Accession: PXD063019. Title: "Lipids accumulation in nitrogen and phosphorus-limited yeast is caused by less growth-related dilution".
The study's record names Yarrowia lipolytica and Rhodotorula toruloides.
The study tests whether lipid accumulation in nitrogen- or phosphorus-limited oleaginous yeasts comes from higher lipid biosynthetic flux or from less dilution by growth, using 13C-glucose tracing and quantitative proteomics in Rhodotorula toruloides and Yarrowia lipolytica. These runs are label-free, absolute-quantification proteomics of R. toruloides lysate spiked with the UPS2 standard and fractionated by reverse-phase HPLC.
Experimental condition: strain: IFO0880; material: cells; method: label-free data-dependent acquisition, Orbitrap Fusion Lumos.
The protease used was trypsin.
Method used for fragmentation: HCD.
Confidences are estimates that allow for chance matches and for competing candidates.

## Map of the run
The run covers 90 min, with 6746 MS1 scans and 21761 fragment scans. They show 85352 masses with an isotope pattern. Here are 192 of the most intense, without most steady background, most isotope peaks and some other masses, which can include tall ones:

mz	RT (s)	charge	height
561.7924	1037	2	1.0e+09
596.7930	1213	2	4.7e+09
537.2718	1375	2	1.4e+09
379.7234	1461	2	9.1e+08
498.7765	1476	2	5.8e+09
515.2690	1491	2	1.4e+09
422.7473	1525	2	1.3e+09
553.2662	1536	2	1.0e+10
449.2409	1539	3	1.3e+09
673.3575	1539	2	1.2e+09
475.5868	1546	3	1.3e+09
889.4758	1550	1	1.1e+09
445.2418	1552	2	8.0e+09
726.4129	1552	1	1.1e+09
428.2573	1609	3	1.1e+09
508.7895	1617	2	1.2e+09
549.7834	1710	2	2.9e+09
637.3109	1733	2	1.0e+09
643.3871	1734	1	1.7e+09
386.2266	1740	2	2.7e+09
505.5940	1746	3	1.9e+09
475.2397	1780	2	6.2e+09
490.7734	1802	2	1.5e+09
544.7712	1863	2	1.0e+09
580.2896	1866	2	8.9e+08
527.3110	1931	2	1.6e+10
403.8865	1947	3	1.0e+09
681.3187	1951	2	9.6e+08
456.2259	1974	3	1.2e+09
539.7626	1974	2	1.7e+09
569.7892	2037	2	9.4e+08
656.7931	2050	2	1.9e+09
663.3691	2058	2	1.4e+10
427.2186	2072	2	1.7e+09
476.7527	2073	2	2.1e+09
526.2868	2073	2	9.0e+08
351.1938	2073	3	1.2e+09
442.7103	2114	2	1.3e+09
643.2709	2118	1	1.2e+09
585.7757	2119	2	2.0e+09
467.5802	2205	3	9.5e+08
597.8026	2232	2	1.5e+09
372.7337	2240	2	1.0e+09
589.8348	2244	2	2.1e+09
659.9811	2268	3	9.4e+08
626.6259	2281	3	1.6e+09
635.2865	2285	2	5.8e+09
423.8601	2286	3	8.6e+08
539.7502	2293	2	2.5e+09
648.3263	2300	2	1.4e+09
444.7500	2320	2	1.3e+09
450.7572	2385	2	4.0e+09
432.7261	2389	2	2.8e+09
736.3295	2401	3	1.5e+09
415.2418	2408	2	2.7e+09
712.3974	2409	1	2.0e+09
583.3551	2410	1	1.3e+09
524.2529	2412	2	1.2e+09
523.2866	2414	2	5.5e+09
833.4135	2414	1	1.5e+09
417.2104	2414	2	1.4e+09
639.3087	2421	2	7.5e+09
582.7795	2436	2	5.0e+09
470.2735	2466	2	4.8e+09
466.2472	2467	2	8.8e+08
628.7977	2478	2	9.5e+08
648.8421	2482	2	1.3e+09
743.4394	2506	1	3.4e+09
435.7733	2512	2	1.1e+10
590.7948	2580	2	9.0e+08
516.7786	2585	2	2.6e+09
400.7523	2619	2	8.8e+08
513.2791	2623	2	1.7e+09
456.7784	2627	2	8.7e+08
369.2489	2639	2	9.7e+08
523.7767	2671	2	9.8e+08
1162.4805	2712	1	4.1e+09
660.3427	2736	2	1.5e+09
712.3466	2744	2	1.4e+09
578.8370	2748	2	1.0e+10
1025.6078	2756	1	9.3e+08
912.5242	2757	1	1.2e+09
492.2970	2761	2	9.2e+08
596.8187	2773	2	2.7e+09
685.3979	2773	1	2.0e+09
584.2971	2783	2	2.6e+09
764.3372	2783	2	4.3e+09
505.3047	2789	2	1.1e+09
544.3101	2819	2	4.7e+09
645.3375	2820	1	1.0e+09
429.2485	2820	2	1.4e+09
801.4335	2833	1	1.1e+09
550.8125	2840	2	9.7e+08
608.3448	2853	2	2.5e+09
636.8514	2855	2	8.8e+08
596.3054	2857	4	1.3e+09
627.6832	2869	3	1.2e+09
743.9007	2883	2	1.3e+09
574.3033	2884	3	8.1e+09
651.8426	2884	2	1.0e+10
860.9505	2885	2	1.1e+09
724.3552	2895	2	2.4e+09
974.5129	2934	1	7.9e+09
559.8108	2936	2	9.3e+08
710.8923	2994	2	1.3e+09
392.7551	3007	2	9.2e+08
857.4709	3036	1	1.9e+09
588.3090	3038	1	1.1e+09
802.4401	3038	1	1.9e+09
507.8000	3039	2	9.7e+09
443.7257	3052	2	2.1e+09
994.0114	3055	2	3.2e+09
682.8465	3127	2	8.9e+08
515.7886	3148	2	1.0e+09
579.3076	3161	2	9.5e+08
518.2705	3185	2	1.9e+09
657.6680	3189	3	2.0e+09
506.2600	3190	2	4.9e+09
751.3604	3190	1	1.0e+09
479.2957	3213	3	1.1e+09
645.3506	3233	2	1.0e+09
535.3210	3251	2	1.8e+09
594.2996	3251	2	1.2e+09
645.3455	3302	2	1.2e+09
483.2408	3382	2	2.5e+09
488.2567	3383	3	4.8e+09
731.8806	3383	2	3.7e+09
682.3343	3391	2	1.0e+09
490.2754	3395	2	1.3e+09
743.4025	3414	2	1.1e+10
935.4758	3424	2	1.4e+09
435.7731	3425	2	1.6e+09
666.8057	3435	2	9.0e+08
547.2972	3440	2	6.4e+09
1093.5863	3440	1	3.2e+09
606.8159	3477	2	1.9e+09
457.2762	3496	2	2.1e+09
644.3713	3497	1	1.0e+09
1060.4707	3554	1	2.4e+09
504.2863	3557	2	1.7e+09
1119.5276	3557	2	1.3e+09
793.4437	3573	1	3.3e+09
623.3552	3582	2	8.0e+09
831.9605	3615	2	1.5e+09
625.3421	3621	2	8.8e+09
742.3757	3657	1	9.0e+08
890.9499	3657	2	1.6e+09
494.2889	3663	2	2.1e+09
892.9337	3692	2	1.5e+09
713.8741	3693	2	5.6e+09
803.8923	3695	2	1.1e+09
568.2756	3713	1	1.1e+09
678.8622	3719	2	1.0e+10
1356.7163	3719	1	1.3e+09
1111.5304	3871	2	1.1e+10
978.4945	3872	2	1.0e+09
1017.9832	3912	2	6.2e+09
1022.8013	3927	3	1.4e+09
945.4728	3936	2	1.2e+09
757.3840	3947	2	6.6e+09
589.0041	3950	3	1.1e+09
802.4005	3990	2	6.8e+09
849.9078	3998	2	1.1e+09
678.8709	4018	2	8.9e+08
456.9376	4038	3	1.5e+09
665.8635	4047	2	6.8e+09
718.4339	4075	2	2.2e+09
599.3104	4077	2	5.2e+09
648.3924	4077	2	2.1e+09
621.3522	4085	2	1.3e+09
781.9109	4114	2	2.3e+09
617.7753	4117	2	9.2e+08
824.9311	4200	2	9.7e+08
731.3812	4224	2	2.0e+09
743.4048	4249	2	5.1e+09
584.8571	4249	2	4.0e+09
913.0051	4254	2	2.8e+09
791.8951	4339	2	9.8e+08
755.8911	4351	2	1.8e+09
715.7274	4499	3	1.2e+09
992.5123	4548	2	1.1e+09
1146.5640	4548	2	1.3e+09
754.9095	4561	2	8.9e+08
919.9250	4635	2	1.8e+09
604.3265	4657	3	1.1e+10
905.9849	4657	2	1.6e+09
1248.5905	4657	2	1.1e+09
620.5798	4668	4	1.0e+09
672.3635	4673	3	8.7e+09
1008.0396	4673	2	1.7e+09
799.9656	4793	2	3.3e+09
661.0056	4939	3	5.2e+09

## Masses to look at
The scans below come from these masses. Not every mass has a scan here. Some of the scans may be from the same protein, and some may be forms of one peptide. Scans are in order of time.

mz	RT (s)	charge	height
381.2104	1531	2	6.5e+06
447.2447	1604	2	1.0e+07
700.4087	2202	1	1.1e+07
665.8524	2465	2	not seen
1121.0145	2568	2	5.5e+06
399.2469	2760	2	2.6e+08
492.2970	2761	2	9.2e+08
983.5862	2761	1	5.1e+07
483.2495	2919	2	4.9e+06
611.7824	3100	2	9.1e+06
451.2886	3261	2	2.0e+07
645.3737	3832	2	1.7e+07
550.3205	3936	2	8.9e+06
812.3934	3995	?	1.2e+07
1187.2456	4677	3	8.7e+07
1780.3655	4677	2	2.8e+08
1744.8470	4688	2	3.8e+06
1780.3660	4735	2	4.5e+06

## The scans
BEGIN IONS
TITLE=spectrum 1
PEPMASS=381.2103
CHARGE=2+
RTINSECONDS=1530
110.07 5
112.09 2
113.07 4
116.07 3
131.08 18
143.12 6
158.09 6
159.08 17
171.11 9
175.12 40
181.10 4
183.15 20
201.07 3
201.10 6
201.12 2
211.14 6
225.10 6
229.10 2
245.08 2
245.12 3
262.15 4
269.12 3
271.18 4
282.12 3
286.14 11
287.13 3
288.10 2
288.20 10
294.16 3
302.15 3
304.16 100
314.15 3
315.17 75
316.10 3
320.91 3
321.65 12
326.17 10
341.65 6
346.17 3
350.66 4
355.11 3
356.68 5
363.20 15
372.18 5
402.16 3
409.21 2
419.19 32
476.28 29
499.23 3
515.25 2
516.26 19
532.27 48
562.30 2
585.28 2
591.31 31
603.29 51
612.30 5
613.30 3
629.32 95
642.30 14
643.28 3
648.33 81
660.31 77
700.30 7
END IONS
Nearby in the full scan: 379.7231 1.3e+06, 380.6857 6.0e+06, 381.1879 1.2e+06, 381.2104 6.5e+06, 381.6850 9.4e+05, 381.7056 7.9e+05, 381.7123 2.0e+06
First choice: LGDLTSR - 95%
Source protein: serine C-palmitoyltransferase (FGENESH: predicted gene_12.208, A0A0K3CNB9)
Labelled peaks: 648.33 is y6 | 175.12 is y1 | 591.31 is y5 | 476.28 is y4 | 363.20 is y3 | 286.14 is b3 | 171.11 is b2 | 158.09 is y1-NH3 | 143.12 is a2 | 262.15 is y2 | 245.12 is y2-NH3 | 346.17 is y3-NH3 | 112.09 is imm. R-NH3

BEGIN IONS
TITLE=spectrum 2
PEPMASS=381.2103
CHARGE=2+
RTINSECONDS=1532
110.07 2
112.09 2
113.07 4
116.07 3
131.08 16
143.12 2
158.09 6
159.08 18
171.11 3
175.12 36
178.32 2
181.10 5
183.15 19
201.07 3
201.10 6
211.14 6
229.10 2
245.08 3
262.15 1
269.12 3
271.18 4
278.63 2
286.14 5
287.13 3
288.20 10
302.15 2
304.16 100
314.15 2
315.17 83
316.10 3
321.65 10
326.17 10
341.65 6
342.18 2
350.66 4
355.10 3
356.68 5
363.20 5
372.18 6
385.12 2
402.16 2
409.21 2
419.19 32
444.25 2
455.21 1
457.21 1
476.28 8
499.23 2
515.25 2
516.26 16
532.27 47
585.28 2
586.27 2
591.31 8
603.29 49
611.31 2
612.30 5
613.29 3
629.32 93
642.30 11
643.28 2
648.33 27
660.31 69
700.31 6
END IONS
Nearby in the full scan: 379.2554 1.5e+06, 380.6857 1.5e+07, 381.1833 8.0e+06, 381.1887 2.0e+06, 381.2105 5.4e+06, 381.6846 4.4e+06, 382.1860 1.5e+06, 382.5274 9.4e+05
The same precursor as scan 1 and at about the same time. The peaks in common include that scan's b2, b3, y1, y2, y3, y4, y5 and y6.
First choice: LGDLTSR - 85%
Source protein: serine C-palmitoyltransferase (FGENESH: predicted gene_12.208, A0A0K3CNB9)
Labelled peaks: 175.12 is y1 | 648.33 is y6 | 591.31 is y5 | 476.28 is y4 | 158.09 is y1-NH3 | 286.14 is b3 | 363.20 is y3 | 171.11 is b2 | 143.12 is a2 | 112.09 is imm. R-NH3 | 262.15 is y2

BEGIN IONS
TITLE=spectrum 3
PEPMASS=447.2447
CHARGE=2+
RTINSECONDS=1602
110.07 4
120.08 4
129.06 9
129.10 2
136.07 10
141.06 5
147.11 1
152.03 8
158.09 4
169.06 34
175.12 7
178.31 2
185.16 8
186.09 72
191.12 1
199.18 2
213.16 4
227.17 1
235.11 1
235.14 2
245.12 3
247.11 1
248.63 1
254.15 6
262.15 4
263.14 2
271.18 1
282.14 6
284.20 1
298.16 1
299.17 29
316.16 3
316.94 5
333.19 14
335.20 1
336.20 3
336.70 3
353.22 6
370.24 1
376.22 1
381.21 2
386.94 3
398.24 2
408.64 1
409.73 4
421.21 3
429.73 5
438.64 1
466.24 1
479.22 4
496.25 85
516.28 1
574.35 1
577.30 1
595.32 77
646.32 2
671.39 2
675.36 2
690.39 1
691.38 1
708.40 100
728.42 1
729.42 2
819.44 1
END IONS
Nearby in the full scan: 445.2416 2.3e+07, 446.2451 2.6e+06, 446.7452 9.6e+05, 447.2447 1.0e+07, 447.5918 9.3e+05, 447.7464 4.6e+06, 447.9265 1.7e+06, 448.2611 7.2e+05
First choice: GQLVYASR - 99%
Source protein: Glutamate carboxypeptidase II (AAT19DRAFT_11171, A0A2S9ZXE8)
Labelled peaks: 708.40 is y6 | 496.25 is y4 | 595.32 is y5 | 186.09 is b2 | 169.06 is b2-NH3 | 299.17 is b3 | 333.19 is y3 | 136.07 is imm. Y | 185.16 is LV-CO internal | 175.12 is y1 | 282.14 is b3-NH3 | 479.22 is y4-NH3 | 262.15 is y2 | 213.16 is LV internal | 158.09 is a2 | 409.73 is y7-H2O++ | 316.16 is y3-NH3 | 245.12 is y2-NH3 | 381.21 is b4-NH3 | 235.14 is VY-CO internal | 398.24 is b4 | 263.14 is VY internal | 819.44 is y7-NH3 | 691.38 is y6-NH3 | 298.16 is y5++ | 577.30 is y5-H2O | 376.22 is LVY internal | 248.63 is y4++ | 235.11 is YA internal | 271.18 is a3 | 690.39 is y6-H2O | 370.24 is a4

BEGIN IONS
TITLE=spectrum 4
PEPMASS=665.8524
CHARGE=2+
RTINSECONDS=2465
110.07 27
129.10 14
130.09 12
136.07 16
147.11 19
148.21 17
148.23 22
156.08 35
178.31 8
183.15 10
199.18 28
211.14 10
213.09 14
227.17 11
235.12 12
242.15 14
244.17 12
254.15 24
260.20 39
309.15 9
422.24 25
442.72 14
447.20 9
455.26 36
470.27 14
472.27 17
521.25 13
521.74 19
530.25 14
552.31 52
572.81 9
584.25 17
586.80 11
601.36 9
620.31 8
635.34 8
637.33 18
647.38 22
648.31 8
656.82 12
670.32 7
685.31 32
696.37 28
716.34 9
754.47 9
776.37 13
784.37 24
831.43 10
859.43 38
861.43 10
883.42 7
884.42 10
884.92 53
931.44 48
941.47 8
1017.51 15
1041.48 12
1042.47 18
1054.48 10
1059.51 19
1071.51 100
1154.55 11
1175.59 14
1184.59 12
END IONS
First choice: RELAPEYPDIK - 99%
Source protein: Isocitrate dehydrogenase [NAD] subunit 2, mitochondrial (FGENESH: predicted gene_17.131, G1APK3)
Labelled peaks: 1071.51 is b9 | 260.20 is y2 | 859.43 is b7 | 696.37 is b6 | 147.11 is y1 | 472.27 is y4 | 136.07 is imm. Y | 129.10 is y1-H2O | 470.27 is b4 | 1184.59 is b10 | 130.09 is y1-NH3 | 831.43 is a7 | 861.43 is y7 | 1054.48 is b9-NH3 | 635.34 is y5

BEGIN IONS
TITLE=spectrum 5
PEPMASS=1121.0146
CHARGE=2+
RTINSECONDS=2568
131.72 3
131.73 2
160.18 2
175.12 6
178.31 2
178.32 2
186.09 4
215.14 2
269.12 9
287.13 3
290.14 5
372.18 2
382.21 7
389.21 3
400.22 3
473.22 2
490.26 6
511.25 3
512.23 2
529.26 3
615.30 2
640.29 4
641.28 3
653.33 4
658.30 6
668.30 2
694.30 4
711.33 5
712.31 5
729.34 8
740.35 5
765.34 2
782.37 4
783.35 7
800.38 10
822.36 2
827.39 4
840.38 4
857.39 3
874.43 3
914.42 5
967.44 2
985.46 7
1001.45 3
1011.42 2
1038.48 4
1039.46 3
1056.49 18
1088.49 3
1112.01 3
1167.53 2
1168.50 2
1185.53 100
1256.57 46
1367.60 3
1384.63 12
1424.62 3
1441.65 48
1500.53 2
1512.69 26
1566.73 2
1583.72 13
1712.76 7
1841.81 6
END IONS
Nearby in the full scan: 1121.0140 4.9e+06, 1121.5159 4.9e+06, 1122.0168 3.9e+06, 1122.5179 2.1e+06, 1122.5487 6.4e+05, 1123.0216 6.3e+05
First choice: NATLEEAAGQAPSSSSSYTVDR - 99%
Source protein: BY PROTMAP: gi|342319919|gb|EGU11864.1| Pre-mRNA-processing ATP-dependent RNA helicase PRP5 [Rhodotorula glutinis ATCC 204091] (FGENESH: predicted gene_2.226, A0A0K3CDE0)
Labelled peaks: 1185.53 is y11 | 1441.65 is y14 | 1256.57 is y12 | 1512.69 is y15 | 1056.49 is b11 | 1583.72 is y16 | 1384.63 is y13 | 800.38 is b8 | 269.12 is b3-H2O | 729.34 is b7 | 382.21 is b4-H2O | 1712.76 is y17 | 783.35 is b8-NH3 | 985.46 is b10 | 175.12 is y1 | 1841.81 is y18 | 658.30 is b6 | 490.26 is y4 | 712.31 is b7-NH3 | 711.33 is b7-H2O | 290.14 is y2 | 740.35 is y6 | 914.42 is y8 | 827.39 is y7 | 186.09 is b2 | 782.37 is b8-H2O | 640.29 is b6-H2O | 653.33 is y5 | 840.38 is b9-NH3 | 1038.48 is b11-H2O | 529.26 is b5 | 287.13 is b3 | 1039.46 is b11-NH3 | 1088.49 is y10 | 857.39 is b9 | 389.21 is y3 | 1001.45 is y9 | 1424.62 is y14-NH3 | 1112.01 is p-H2O++ | 511.25 is b5-H2O | 641.28 is b6-NH3 | 400.22 is b4 | 1367.60 is y13-NH3 | 1167.53 is y11-H2O | 967.44 is b10-H2O | 215.14 is TL internal | 1168.50 is y11-NH3 | 372.18 is LEE internal | 473.22 is TLEE internal | 512.23 is b5-NH3

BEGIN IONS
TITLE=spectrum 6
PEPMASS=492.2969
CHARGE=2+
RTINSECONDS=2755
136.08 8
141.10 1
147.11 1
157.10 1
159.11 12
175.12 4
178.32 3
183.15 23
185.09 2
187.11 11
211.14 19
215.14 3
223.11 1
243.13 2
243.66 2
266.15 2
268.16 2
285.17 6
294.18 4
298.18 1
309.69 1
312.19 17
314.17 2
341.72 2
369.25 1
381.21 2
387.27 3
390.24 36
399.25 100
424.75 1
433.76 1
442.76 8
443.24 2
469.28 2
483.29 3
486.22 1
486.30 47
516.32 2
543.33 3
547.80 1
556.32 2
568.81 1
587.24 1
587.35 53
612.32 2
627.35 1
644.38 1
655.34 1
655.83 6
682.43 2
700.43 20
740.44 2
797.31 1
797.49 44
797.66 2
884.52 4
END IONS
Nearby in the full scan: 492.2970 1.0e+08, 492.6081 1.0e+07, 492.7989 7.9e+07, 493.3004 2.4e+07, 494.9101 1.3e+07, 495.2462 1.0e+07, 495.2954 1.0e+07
First choice: VSPLTPITR - 99%
Source protein: Complex 1 LYR protein domain-containing protein (FGENESH: predicted gene_8.187, A0A0K3CMS8)
Labelled peaks: 399.25 is y7++ | 587.35 is y5 | 486.30 is y4 | 797.49 is y7 | 390.24 is y7-H2O++ | 183.15 is PL-CO internal | 700.43 is y6 | 211.14 is PL internal | 312.19 is PLT internal | 159.11 is a2 | 187.11 is b2 | 442.76 is y8++ | 285.17 is y5-H2O++ | 884.52 is y8 | 175.12 is y1 | 294.18 is y5++ | 483.29 is p-H2O++ | 215.14 is LT internal | 243.66 is y4++ | 266.15 is b3-H2O | 682.43 is y6-H2O | 341.72 is y6-H2O++ | 185.09 is SP internal | 433.76 is y8-H2O++ | 157.10 is SP-CO internal | 298.18 is SPL internal
Probably mixed in: LEAILGPGGR (2+, m/z 491.79): 243.13 is b2 | 314.17 is b3 | 443.24 is y5 | 556.32 is y6 | 740.44 is y8

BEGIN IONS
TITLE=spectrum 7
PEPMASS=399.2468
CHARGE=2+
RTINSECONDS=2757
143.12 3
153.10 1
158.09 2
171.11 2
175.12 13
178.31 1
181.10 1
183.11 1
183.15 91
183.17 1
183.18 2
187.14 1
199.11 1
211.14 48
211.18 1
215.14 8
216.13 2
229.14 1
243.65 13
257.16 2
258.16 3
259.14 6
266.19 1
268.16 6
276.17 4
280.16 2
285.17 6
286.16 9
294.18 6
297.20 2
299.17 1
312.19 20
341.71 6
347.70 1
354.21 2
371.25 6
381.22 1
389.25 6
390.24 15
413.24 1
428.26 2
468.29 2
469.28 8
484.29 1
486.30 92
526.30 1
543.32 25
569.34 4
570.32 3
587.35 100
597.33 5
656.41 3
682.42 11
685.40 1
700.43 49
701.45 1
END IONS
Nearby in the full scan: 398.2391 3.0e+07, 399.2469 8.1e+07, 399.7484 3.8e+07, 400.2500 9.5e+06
Compared with scan 6, this peptide measures about 186.10 Da lighter. The two peak together, so the shorter may have broken off the longer in the ion source. Recurring here: scan 6's y1, y4, y4++, y5, y5++ and y6.
First choice: PLTPITR - 99%
Source protein: Complex 1 LYR protein domain-containing protein (FGENESH: predicted gene_8.187, A0A0K3CMS8)
Labelled peaks: 587.35 is y5 | 486.30 is y4 | 183.15 is a2 | 700.43 is y6 | 211.14 is b2 | 312.19 is b3 | 390.24 is p-H2O++ | 175.12 is y1 | 243.65 is y4++ | 682.42 is y6-H2O | 469.28 is y4-NH3 | 215.14 is LT internal | 341.71 is y6-H2O++ | 294.18 is y5++ | 389.25 is y3 | 285.17 is y5-H2O++ | 259.14 is y2-NH3 | 276.17 is y2 | 569.34 is y5-H2O | 570.32 is y5-NH3 | 171.11 is TP-CO internal | 158.09 is y1-NH3 | 468.29 is y4-H2O | 199.11 is TP internal | 181.10 is TP-H2O internal | 413.24 is TPIT internal | 187.14 is LT-CO internal

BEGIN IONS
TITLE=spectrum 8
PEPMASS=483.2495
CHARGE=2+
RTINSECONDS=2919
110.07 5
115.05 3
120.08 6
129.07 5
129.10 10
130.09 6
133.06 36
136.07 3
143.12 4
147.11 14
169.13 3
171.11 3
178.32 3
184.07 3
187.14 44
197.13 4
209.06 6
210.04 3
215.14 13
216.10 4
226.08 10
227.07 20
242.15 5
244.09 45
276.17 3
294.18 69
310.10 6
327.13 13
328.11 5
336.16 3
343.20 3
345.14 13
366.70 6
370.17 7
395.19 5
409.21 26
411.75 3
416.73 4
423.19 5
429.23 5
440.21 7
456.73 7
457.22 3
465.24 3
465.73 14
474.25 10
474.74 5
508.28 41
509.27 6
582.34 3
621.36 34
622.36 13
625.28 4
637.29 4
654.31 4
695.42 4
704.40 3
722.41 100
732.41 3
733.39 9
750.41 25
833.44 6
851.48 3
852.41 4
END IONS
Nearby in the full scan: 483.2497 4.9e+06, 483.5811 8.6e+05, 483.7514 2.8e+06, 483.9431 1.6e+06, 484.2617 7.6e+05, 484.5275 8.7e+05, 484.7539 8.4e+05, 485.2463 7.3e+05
First choice: DQTIVDFK - 99%
Source protein: BY PROTMAP: gi|342319919|gb|EGU11864.1| Pre-mRNA-processing ATP-dependent RNA helicase PRP5 [Rhodotorula glutinis ATCC 204091] (FGENESH: predicted gene_2.226, A0A0K3CDE0)
Labelled peaks: 722.41 is y6 | 294.18 is y2 | 244.09 is b2 | 187.14 is TI-CO internal | 508.28 is y4 | 621.36 is y5 | 409.21 is y3 | 227.07 is b2-NH3 | 147.11 is y1 | 215.14 is TI internal | 327.13 is b3-H2O | 345.14 is b3 | 474.25 is p-H2O++ | 226.08 is b2-H2O | 129.10 is y1-H2O | 440.21 is b4-H2O | 120.08 is imm. F | 130.09 is y1-NH3 | 833.44 is y7-NH3 | 474.74 is p-NH3++ | 328.11 is b3-NH3 | 429.23 is TIVD internal | 654.31 is b6-H2O | 197.13 is TI-H2O internal | 416.73 is y7-H2O++ | 216.10 is a2 | 276.17 is y2-H2O | 704.40 is y6-H2O | 343.20 is QTI internal

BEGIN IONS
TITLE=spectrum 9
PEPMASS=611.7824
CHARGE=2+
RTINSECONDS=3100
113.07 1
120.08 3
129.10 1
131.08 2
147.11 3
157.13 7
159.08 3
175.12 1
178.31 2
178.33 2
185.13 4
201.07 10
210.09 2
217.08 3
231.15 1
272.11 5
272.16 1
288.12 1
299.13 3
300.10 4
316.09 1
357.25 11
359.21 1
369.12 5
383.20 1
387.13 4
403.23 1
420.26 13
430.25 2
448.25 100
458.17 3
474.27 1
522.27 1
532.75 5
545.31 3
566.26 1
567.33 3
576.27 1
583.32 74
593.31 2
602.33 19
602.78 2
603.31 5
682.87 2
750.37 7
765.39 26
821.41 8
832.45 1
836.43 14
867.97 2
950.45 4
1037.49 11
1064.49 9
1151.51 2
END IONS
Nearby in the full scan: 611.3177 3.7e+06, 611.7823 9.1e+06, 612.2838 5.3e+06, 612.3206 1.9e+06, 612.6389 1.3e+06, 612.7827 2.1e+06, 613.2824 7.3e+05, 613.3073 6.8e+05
First choice: ASC[Nethylmaleimide]AYGGMPLK - 99%
Source protein: BY PROTMAP: gi|342319919|gb|EGU11864.1| Pre-mRNA-processing ATP-dependent RNA helicase PRP5 [Rhodotorula glutinis ATCC 204091] (FGENESH: predicted gene_2.226, A0A0K3CDE0)
Labelled peaks: 765.39 is y7 | 602.33 is y6 | 836.43 is y8 | 357.25 is y3 | 1064.49 is y9 | 532.75 is y9++ | 369.12 is b3-H2O | 387.13 is b3 | 458.17 is b4 | 159.08 is b2 | 147.11 is y1 | 545.31 is y5 | 602.78 is p-H2O++ | 131.08 is a2 | 1151.51 is y10 | 383.20 is y7++ | 129.10 is y1-H2O

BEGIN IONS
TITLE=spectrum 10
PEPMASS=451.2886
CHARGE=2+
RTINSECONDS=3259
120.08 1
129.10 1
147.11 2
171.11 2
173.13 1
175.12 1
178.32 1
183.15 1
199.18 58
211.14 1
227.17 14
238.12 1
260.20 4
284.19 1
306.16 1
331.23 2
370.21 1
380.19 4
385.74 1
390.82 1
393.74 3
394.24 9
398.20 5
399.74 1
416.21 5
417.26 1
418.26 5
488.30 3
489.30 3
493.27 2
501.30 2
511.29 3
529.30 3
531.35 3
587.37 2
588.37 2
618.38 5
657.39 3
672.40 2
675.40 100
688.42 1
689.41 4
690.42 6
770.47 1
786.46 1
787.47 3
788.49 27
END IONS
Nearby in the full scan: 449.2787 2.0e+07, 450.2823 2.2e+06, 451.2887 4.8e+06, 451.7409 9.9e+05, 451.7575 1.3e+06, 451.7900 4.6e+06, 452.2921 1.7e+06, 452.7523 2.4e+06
First choice: LLGSLSAIK - 99%
Source protein: Mitochondrial import inner membrane translocase subunit (AAT19DRAFT_13248, A0A061AW40)
Labelled peaks: 675.40 is y7 | 199.18 is a2 | 788.49 is y8 | 227.17 is b2 | 618.38 is y6 | 418.26 is y4 | 260.20 is y2 | 657.39 is y7-H2O | 531.35 is y5 | 331.23 is y3 | 147.11 is y1 | 171.11 is LG internal | 129.10 is y1-H2O | 385.74 is y8-H2O++ | 284.19 is b3 | 770.47 is y8-H2O

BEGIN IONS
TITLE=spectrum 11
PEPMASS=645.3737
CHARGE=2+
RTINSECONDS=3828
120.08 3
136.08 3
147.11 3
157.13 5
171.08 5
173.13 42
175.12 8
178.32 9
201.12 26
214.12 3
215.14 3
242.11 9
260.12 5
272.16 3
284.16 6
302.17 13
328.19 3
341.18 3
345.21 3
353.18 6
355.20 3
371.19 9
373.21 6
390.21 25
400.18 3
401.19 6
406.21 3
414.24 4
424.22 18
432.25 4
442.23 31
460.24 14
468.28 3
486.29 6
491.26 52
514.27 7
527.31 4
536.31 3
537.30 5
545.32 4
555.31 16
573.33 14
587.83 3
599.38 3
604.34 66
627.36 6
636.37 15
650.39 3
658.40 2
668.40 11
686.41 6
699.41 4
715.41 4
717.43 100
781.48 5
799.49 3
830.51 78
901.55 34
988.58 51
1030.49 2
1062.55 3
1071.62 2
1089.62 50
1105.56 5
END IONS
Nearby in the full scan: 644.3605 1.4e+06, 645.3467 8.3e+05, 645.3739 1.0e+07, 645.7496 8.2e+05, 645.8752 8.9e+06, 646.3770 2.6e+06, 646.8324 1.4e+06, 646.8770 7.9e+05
First choice: SLTSAILLTSQR - 99%
Source protein: Glutamate carboxypeptidase II (AAT19DRAFT_11171, A0A2S9ZXE8)
Labelled peaks: 717.43 is y6 | 830.51 is y7 | 604.34 is y5 | 491.26 is y4 | 988.58 is y9 | 1089.62 is y10 | 173.13 is a2 | 901.55 is y8 | 442.23 is b5-H2O | 201.12 is b2 | 390.21 is y3 | 555.31 is b6-H2O | 636.37 is p-H2O++ | 460.24 is b5 | 573.33 is b6 | 302.17 is b3 | 668.40 is b7-H2O | 242.11 is TSA-H2O internal | 371.19 is b4-H2O | 175.12 is y1 | 373.21 is LTSA internal | 686.41 is b7 | 284.16 is b3-H2O | 781.48 is b8-H2O | 260.12 is TSA internal | 545.32 is y10++ | 699.41 is y6-H2O | 432.25 is a5 | 272.16 is SAI internal | 536.31 is y10-H2O++ | 799.49 is b8 | 215.14 is LT internal | 1071.62 is y10-H2O

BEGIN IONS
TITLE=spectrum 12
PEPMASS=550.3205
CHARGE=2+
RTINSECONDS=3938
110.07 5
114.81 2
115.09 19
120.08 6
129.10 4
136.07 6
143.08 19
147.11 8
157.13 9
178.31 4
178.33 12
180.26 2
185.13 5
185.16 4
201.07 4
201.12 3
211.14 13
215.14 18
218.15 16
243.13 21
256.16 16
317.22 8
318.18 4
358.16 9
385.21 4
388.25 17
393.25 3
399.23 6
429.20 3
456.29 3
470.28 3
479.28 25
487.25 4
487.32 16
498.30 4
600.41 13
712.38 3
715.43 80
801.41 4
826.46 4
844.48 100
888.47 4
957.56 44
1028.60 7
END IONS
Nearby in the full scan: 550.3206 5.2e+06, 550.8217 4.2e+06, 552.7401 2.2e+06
First choice: AAIELELAAAK - 55%; or AAILEELAAAK - 20%
Labelled peaks (top candidate): 844.48 is y8 | 715.43 is y7 | 957.56 is y9 | 479.28 is y9++ | 243.13 is IE internal | 143.08 is b2 | 115.09 is a2 | 215.14 is IE-CO internal | 218.15 is y2 | 256.16 is b3 | 157.13 is AI-CO internal | 147.11 is y1 | 1028.60 is y10 | 185.13 is AI internal | 498.30 is b5 | 826.46 is y8-H2O | 385.21 is b4 | 129.10 is y1-H2O | 201.12 is y2-NH3 | 470.28 is y9-H2O++ | 456.29 is y5-NH3

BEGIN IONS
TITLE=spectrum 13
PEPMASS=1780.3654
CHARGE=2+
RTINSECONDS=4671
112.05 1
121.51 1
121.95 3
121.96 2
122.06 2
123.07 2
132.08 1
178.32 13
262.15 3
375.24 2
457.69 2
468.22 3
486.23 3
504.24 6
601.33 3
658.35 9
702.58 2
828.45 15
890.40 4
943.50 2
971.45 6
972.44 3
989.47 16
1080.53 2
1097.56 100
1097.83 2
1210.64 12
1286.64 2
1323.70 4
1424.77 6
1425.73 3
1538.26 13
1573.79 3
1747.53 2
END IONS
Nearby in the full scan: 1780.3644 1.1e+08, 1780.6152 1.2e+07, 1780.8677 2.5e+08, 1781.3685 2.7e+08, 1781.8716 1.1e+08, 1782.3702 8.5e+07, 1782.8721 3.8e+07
First choice: ASQGAAPSGYVPNTNADGTYNVTLIPGDGIGPEISR - 90%
Source protein: Isocitrate dehydrogenase [NAD] subunit 2, mitochondrial (FGENESH: predicted gene_17.131, G1APK3)
Labelled peaks: 1097.56 is y11 | 989.47 is b11 | 828.45 is y8 | 1210.64 is y12 | 658.35 is y6 | 1424.77 is y14 | 971.45 is b11-H2O | 504.24 is PSGYV internal | 890.40 is b10 | 262.15 is y2 | 601.33 is y5 | 468.22 is b6-H2O | 972.44 is b11-NH3 | 486.23 is b6 | 375.24 is y3 | 1080.53 is y11-NH3

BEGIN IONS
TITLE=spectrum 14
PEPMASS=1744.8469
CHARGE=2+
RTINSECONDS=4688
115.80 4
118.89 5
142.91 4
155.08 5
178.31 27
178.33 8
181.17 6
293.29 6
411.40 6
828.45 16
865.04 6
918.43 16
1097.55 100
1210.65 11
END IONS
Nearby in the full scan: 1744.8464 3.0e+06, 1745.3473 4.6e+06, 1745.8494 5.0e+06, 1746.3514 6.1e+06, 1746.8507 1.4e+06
Against scan 13, the neutral mass is about 71.04 Da lighter. The peaks in common include scan 13's y8, y11 and y12. Shifted by that mass: that scan's b11 to 918.43 (b10 here).
First choice: SQGAAPSGYVPNTNADGTYNVTLIPGDGIGPEISR - 60%
Source protein: Isocitrate dehydrogenase [NAD] subunit 2, mitochondrial (FGENESH: predicted gene_17.131, G1APK3), if the peptide is right
Labelled peaks: 1097.55 is y11 | 828.45 is y8 | 918.43 is b10 | 1210.65 is y12 | 155.08 is PG internal

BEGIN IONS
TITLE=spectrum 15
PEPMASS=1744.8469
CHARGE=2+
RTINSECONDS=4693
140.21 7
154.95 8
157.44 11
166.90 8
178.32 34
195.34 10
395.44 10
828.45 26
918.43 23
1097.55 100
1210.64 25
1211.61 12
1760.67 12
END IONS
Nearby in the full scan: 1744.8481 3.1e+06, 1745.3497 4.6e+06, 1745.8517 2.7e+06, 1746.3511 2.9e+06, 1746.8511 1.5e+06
Against scan 13, this peptide measures about 71.04 Da lighter. Shared peaks include scan 13's y8, y11 and y12. Moved by the same mass: scan 13's b11 to 918.43 (b10 here).
First choice: SQGAAPSGYVPNTNADGTYNVTLIPGDGIGPEISR - 60%
Source protein: Isocitrate dehydrogenase [NAD] subunit 2, mitochondrial (FGENESH: predicted gene_17.131, G1APK3), if the peptide is right
Labelled peaks: 1097.55 is y11 | 828.45 is y8 | 1210.64 is y12 | 918.43 is b10

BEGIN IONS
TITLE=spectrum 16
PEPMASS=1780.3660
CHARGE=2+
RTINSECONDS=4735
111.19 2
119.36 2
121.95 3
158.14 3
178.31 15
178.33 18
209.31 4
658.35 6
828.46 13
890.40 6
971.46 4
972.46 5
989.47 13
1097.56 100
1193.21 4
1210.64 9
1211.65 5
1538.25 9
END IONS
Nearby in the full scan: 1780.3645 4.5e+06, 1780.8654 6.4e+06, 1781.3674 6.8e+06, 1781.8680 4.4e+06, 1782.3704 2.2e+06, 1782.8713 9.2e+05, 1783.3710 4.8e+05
The same precursor as scan 13. The peaks in common include scan 13's b10, b11, y6, y8, y11 and y12.
First choice: ASQGAAPSGYVPNTNADGTYNVTLIPGDGIGPEISR - 60%
Source protein: Isocitrate dehydrogenase [NAD] subunit 2, mitochondrial (FGENESH: predicted gene_17.131, G1APK3), if the peptide is right
Labelled peaks: 1097.56 is y11 | 989.47 is b11 | 828.46 is y8 | 1210.64 is y12 | 890.40 is b10 | 658.35 is y6 | 971.46 is b11-H2O

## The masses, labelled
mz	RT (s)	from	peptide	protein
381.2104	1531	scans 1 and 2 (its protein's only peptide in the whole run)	LGDLTSR	serine C-palmitoyltransferase (A0A0K3CNB9) (rests on one peptide)
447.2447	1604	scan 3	GQLVYASR	Glutamate carboxypeptidase II (A0A2S9ZXE8)
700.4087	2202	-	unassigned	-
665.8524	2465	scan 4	RELAPEYPDIK	Isocitrate dehydrogenase [NAD] subunit 2, mitochondrial (G1APK3)
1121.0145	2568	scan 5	NATLEEAAGQAPSSSSSYTVDR	BY PROTMAP: gi|342319919|gb|EGU11864.1| Pre-mRNA-processing ATP-dependent RNA helicase PRP5 [Rhodotorula glutinis ATCC 204091] (A0A0K3CDE0)
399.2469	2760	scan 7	PLTPITR	Complex 1 LYR protein domain-containing protein (A0A0K3CMS8)
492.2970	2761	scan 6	VSPLTPITR	Complex 1 LYR protein domain-containing protein (A0A0K3CMS8)
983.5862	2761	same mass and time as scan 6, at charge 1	VSPLTPITR	Complex 1 LYR protein domain-containing protein (A0A0K3CMS8)
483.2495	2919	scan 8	DQTIVDFK	BY PROTMAP: gi|342319919|gb|EGU11864.1| Pre-mRNA-processing ATP-dependent RNA helicase PRP5 [Rhodotorula glutinis ATCC 204091] (A0A0K3CDE0)
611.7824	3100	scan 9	ASC[Nethylmaleimide]AYGGMPLK	BY PROTMAP: gi|342319919|gb|EGU11864.1| Pre-mRNA-processing ATP-dependent RNA helicase PRP5 [Rhodotorula glutinis ATCC 204091] (A0A0K3CDE0)
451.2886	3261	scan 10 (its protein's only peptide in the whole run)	LLGSLSAIK	Mitochondrial import inner membrane translocase subunit (A0A061AW40) (rests on one peptide)
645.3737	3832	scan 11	SLTSAILLTSQR	Glutamate carboxypeptidase II (A0A2S9ZXE8)
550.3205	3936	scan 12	AAIELELAAAK (uncertain)	-
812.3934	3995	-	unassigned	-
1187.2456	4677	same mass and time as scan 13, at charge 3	ASQGAAPSGYVPNTNADGTYNVTLIPGDGIGPEISR	Isocitrate dehydrogenase [NAD] subunit 2, mitochondrial (G1APK3)
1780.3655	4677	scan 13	ASQGAAPSGYVPNTNADGTYNVTLIPGDGIGPEISR	Isocitrate dehydrogenase [NAD] subunit 2, mitochondrial (G1APK3)
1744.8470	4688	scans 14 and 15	SQGAAPSGYVPNTNADGTYNVTLIPGDGIGPEISR (uncertain)	Isocitrate dehydrogenase [NAD] subunit 2, mitochondrial (G1APK3), if the peptide is right
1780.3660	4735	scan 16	ASQGAAPSGYVPNTNADGTYNVTLIPGDGIGPEISR (uncertain)	Isocitrate dehydrogenase [NAD] subunit 2, mitochondrial (G1APK3), if the peptide is right

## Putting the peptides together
- Scans 3 and 11: 2 peptides of Glutamate carboxypeptidase II (AAT19DRAFT_11171, A0A2S9ZXE8). These scans cover residues 293-300 and 762-773 of its 882 residues.
- Scans 4 and 13: 2 peptides of Isocitrate dehydrogenase [NAD] subunit 2, mitochondrial (FGENESH: predicted gene_17.131, G1APK3). These scans cover residues 23-58 and 225-235 of its 371 residues. Scans 14, 15 and 16 may belong here too.
- Scans 5, 8 and 9: 3 peptides of BY PROTMAP: gi|342319919|gb|EGU11864.1| Pre-mRNA-processing ATP-dependent RNA helicase PRP5 [Rhodotorula glutinis ATCC 204091] (FGENESH: predicted gene_2.226, A0A0K3CDE0). These scans cover residues 678-688, 864-871 and 1436-1457 of its 1534 residues.
- Scans 6 and 7: 2 peptides of Complex 1 LYR protein domain-containing protein (FGENESH: predicted gene_8.187, A0A0K3CMS8). These scans cover residues 18-26 of its 184 residues.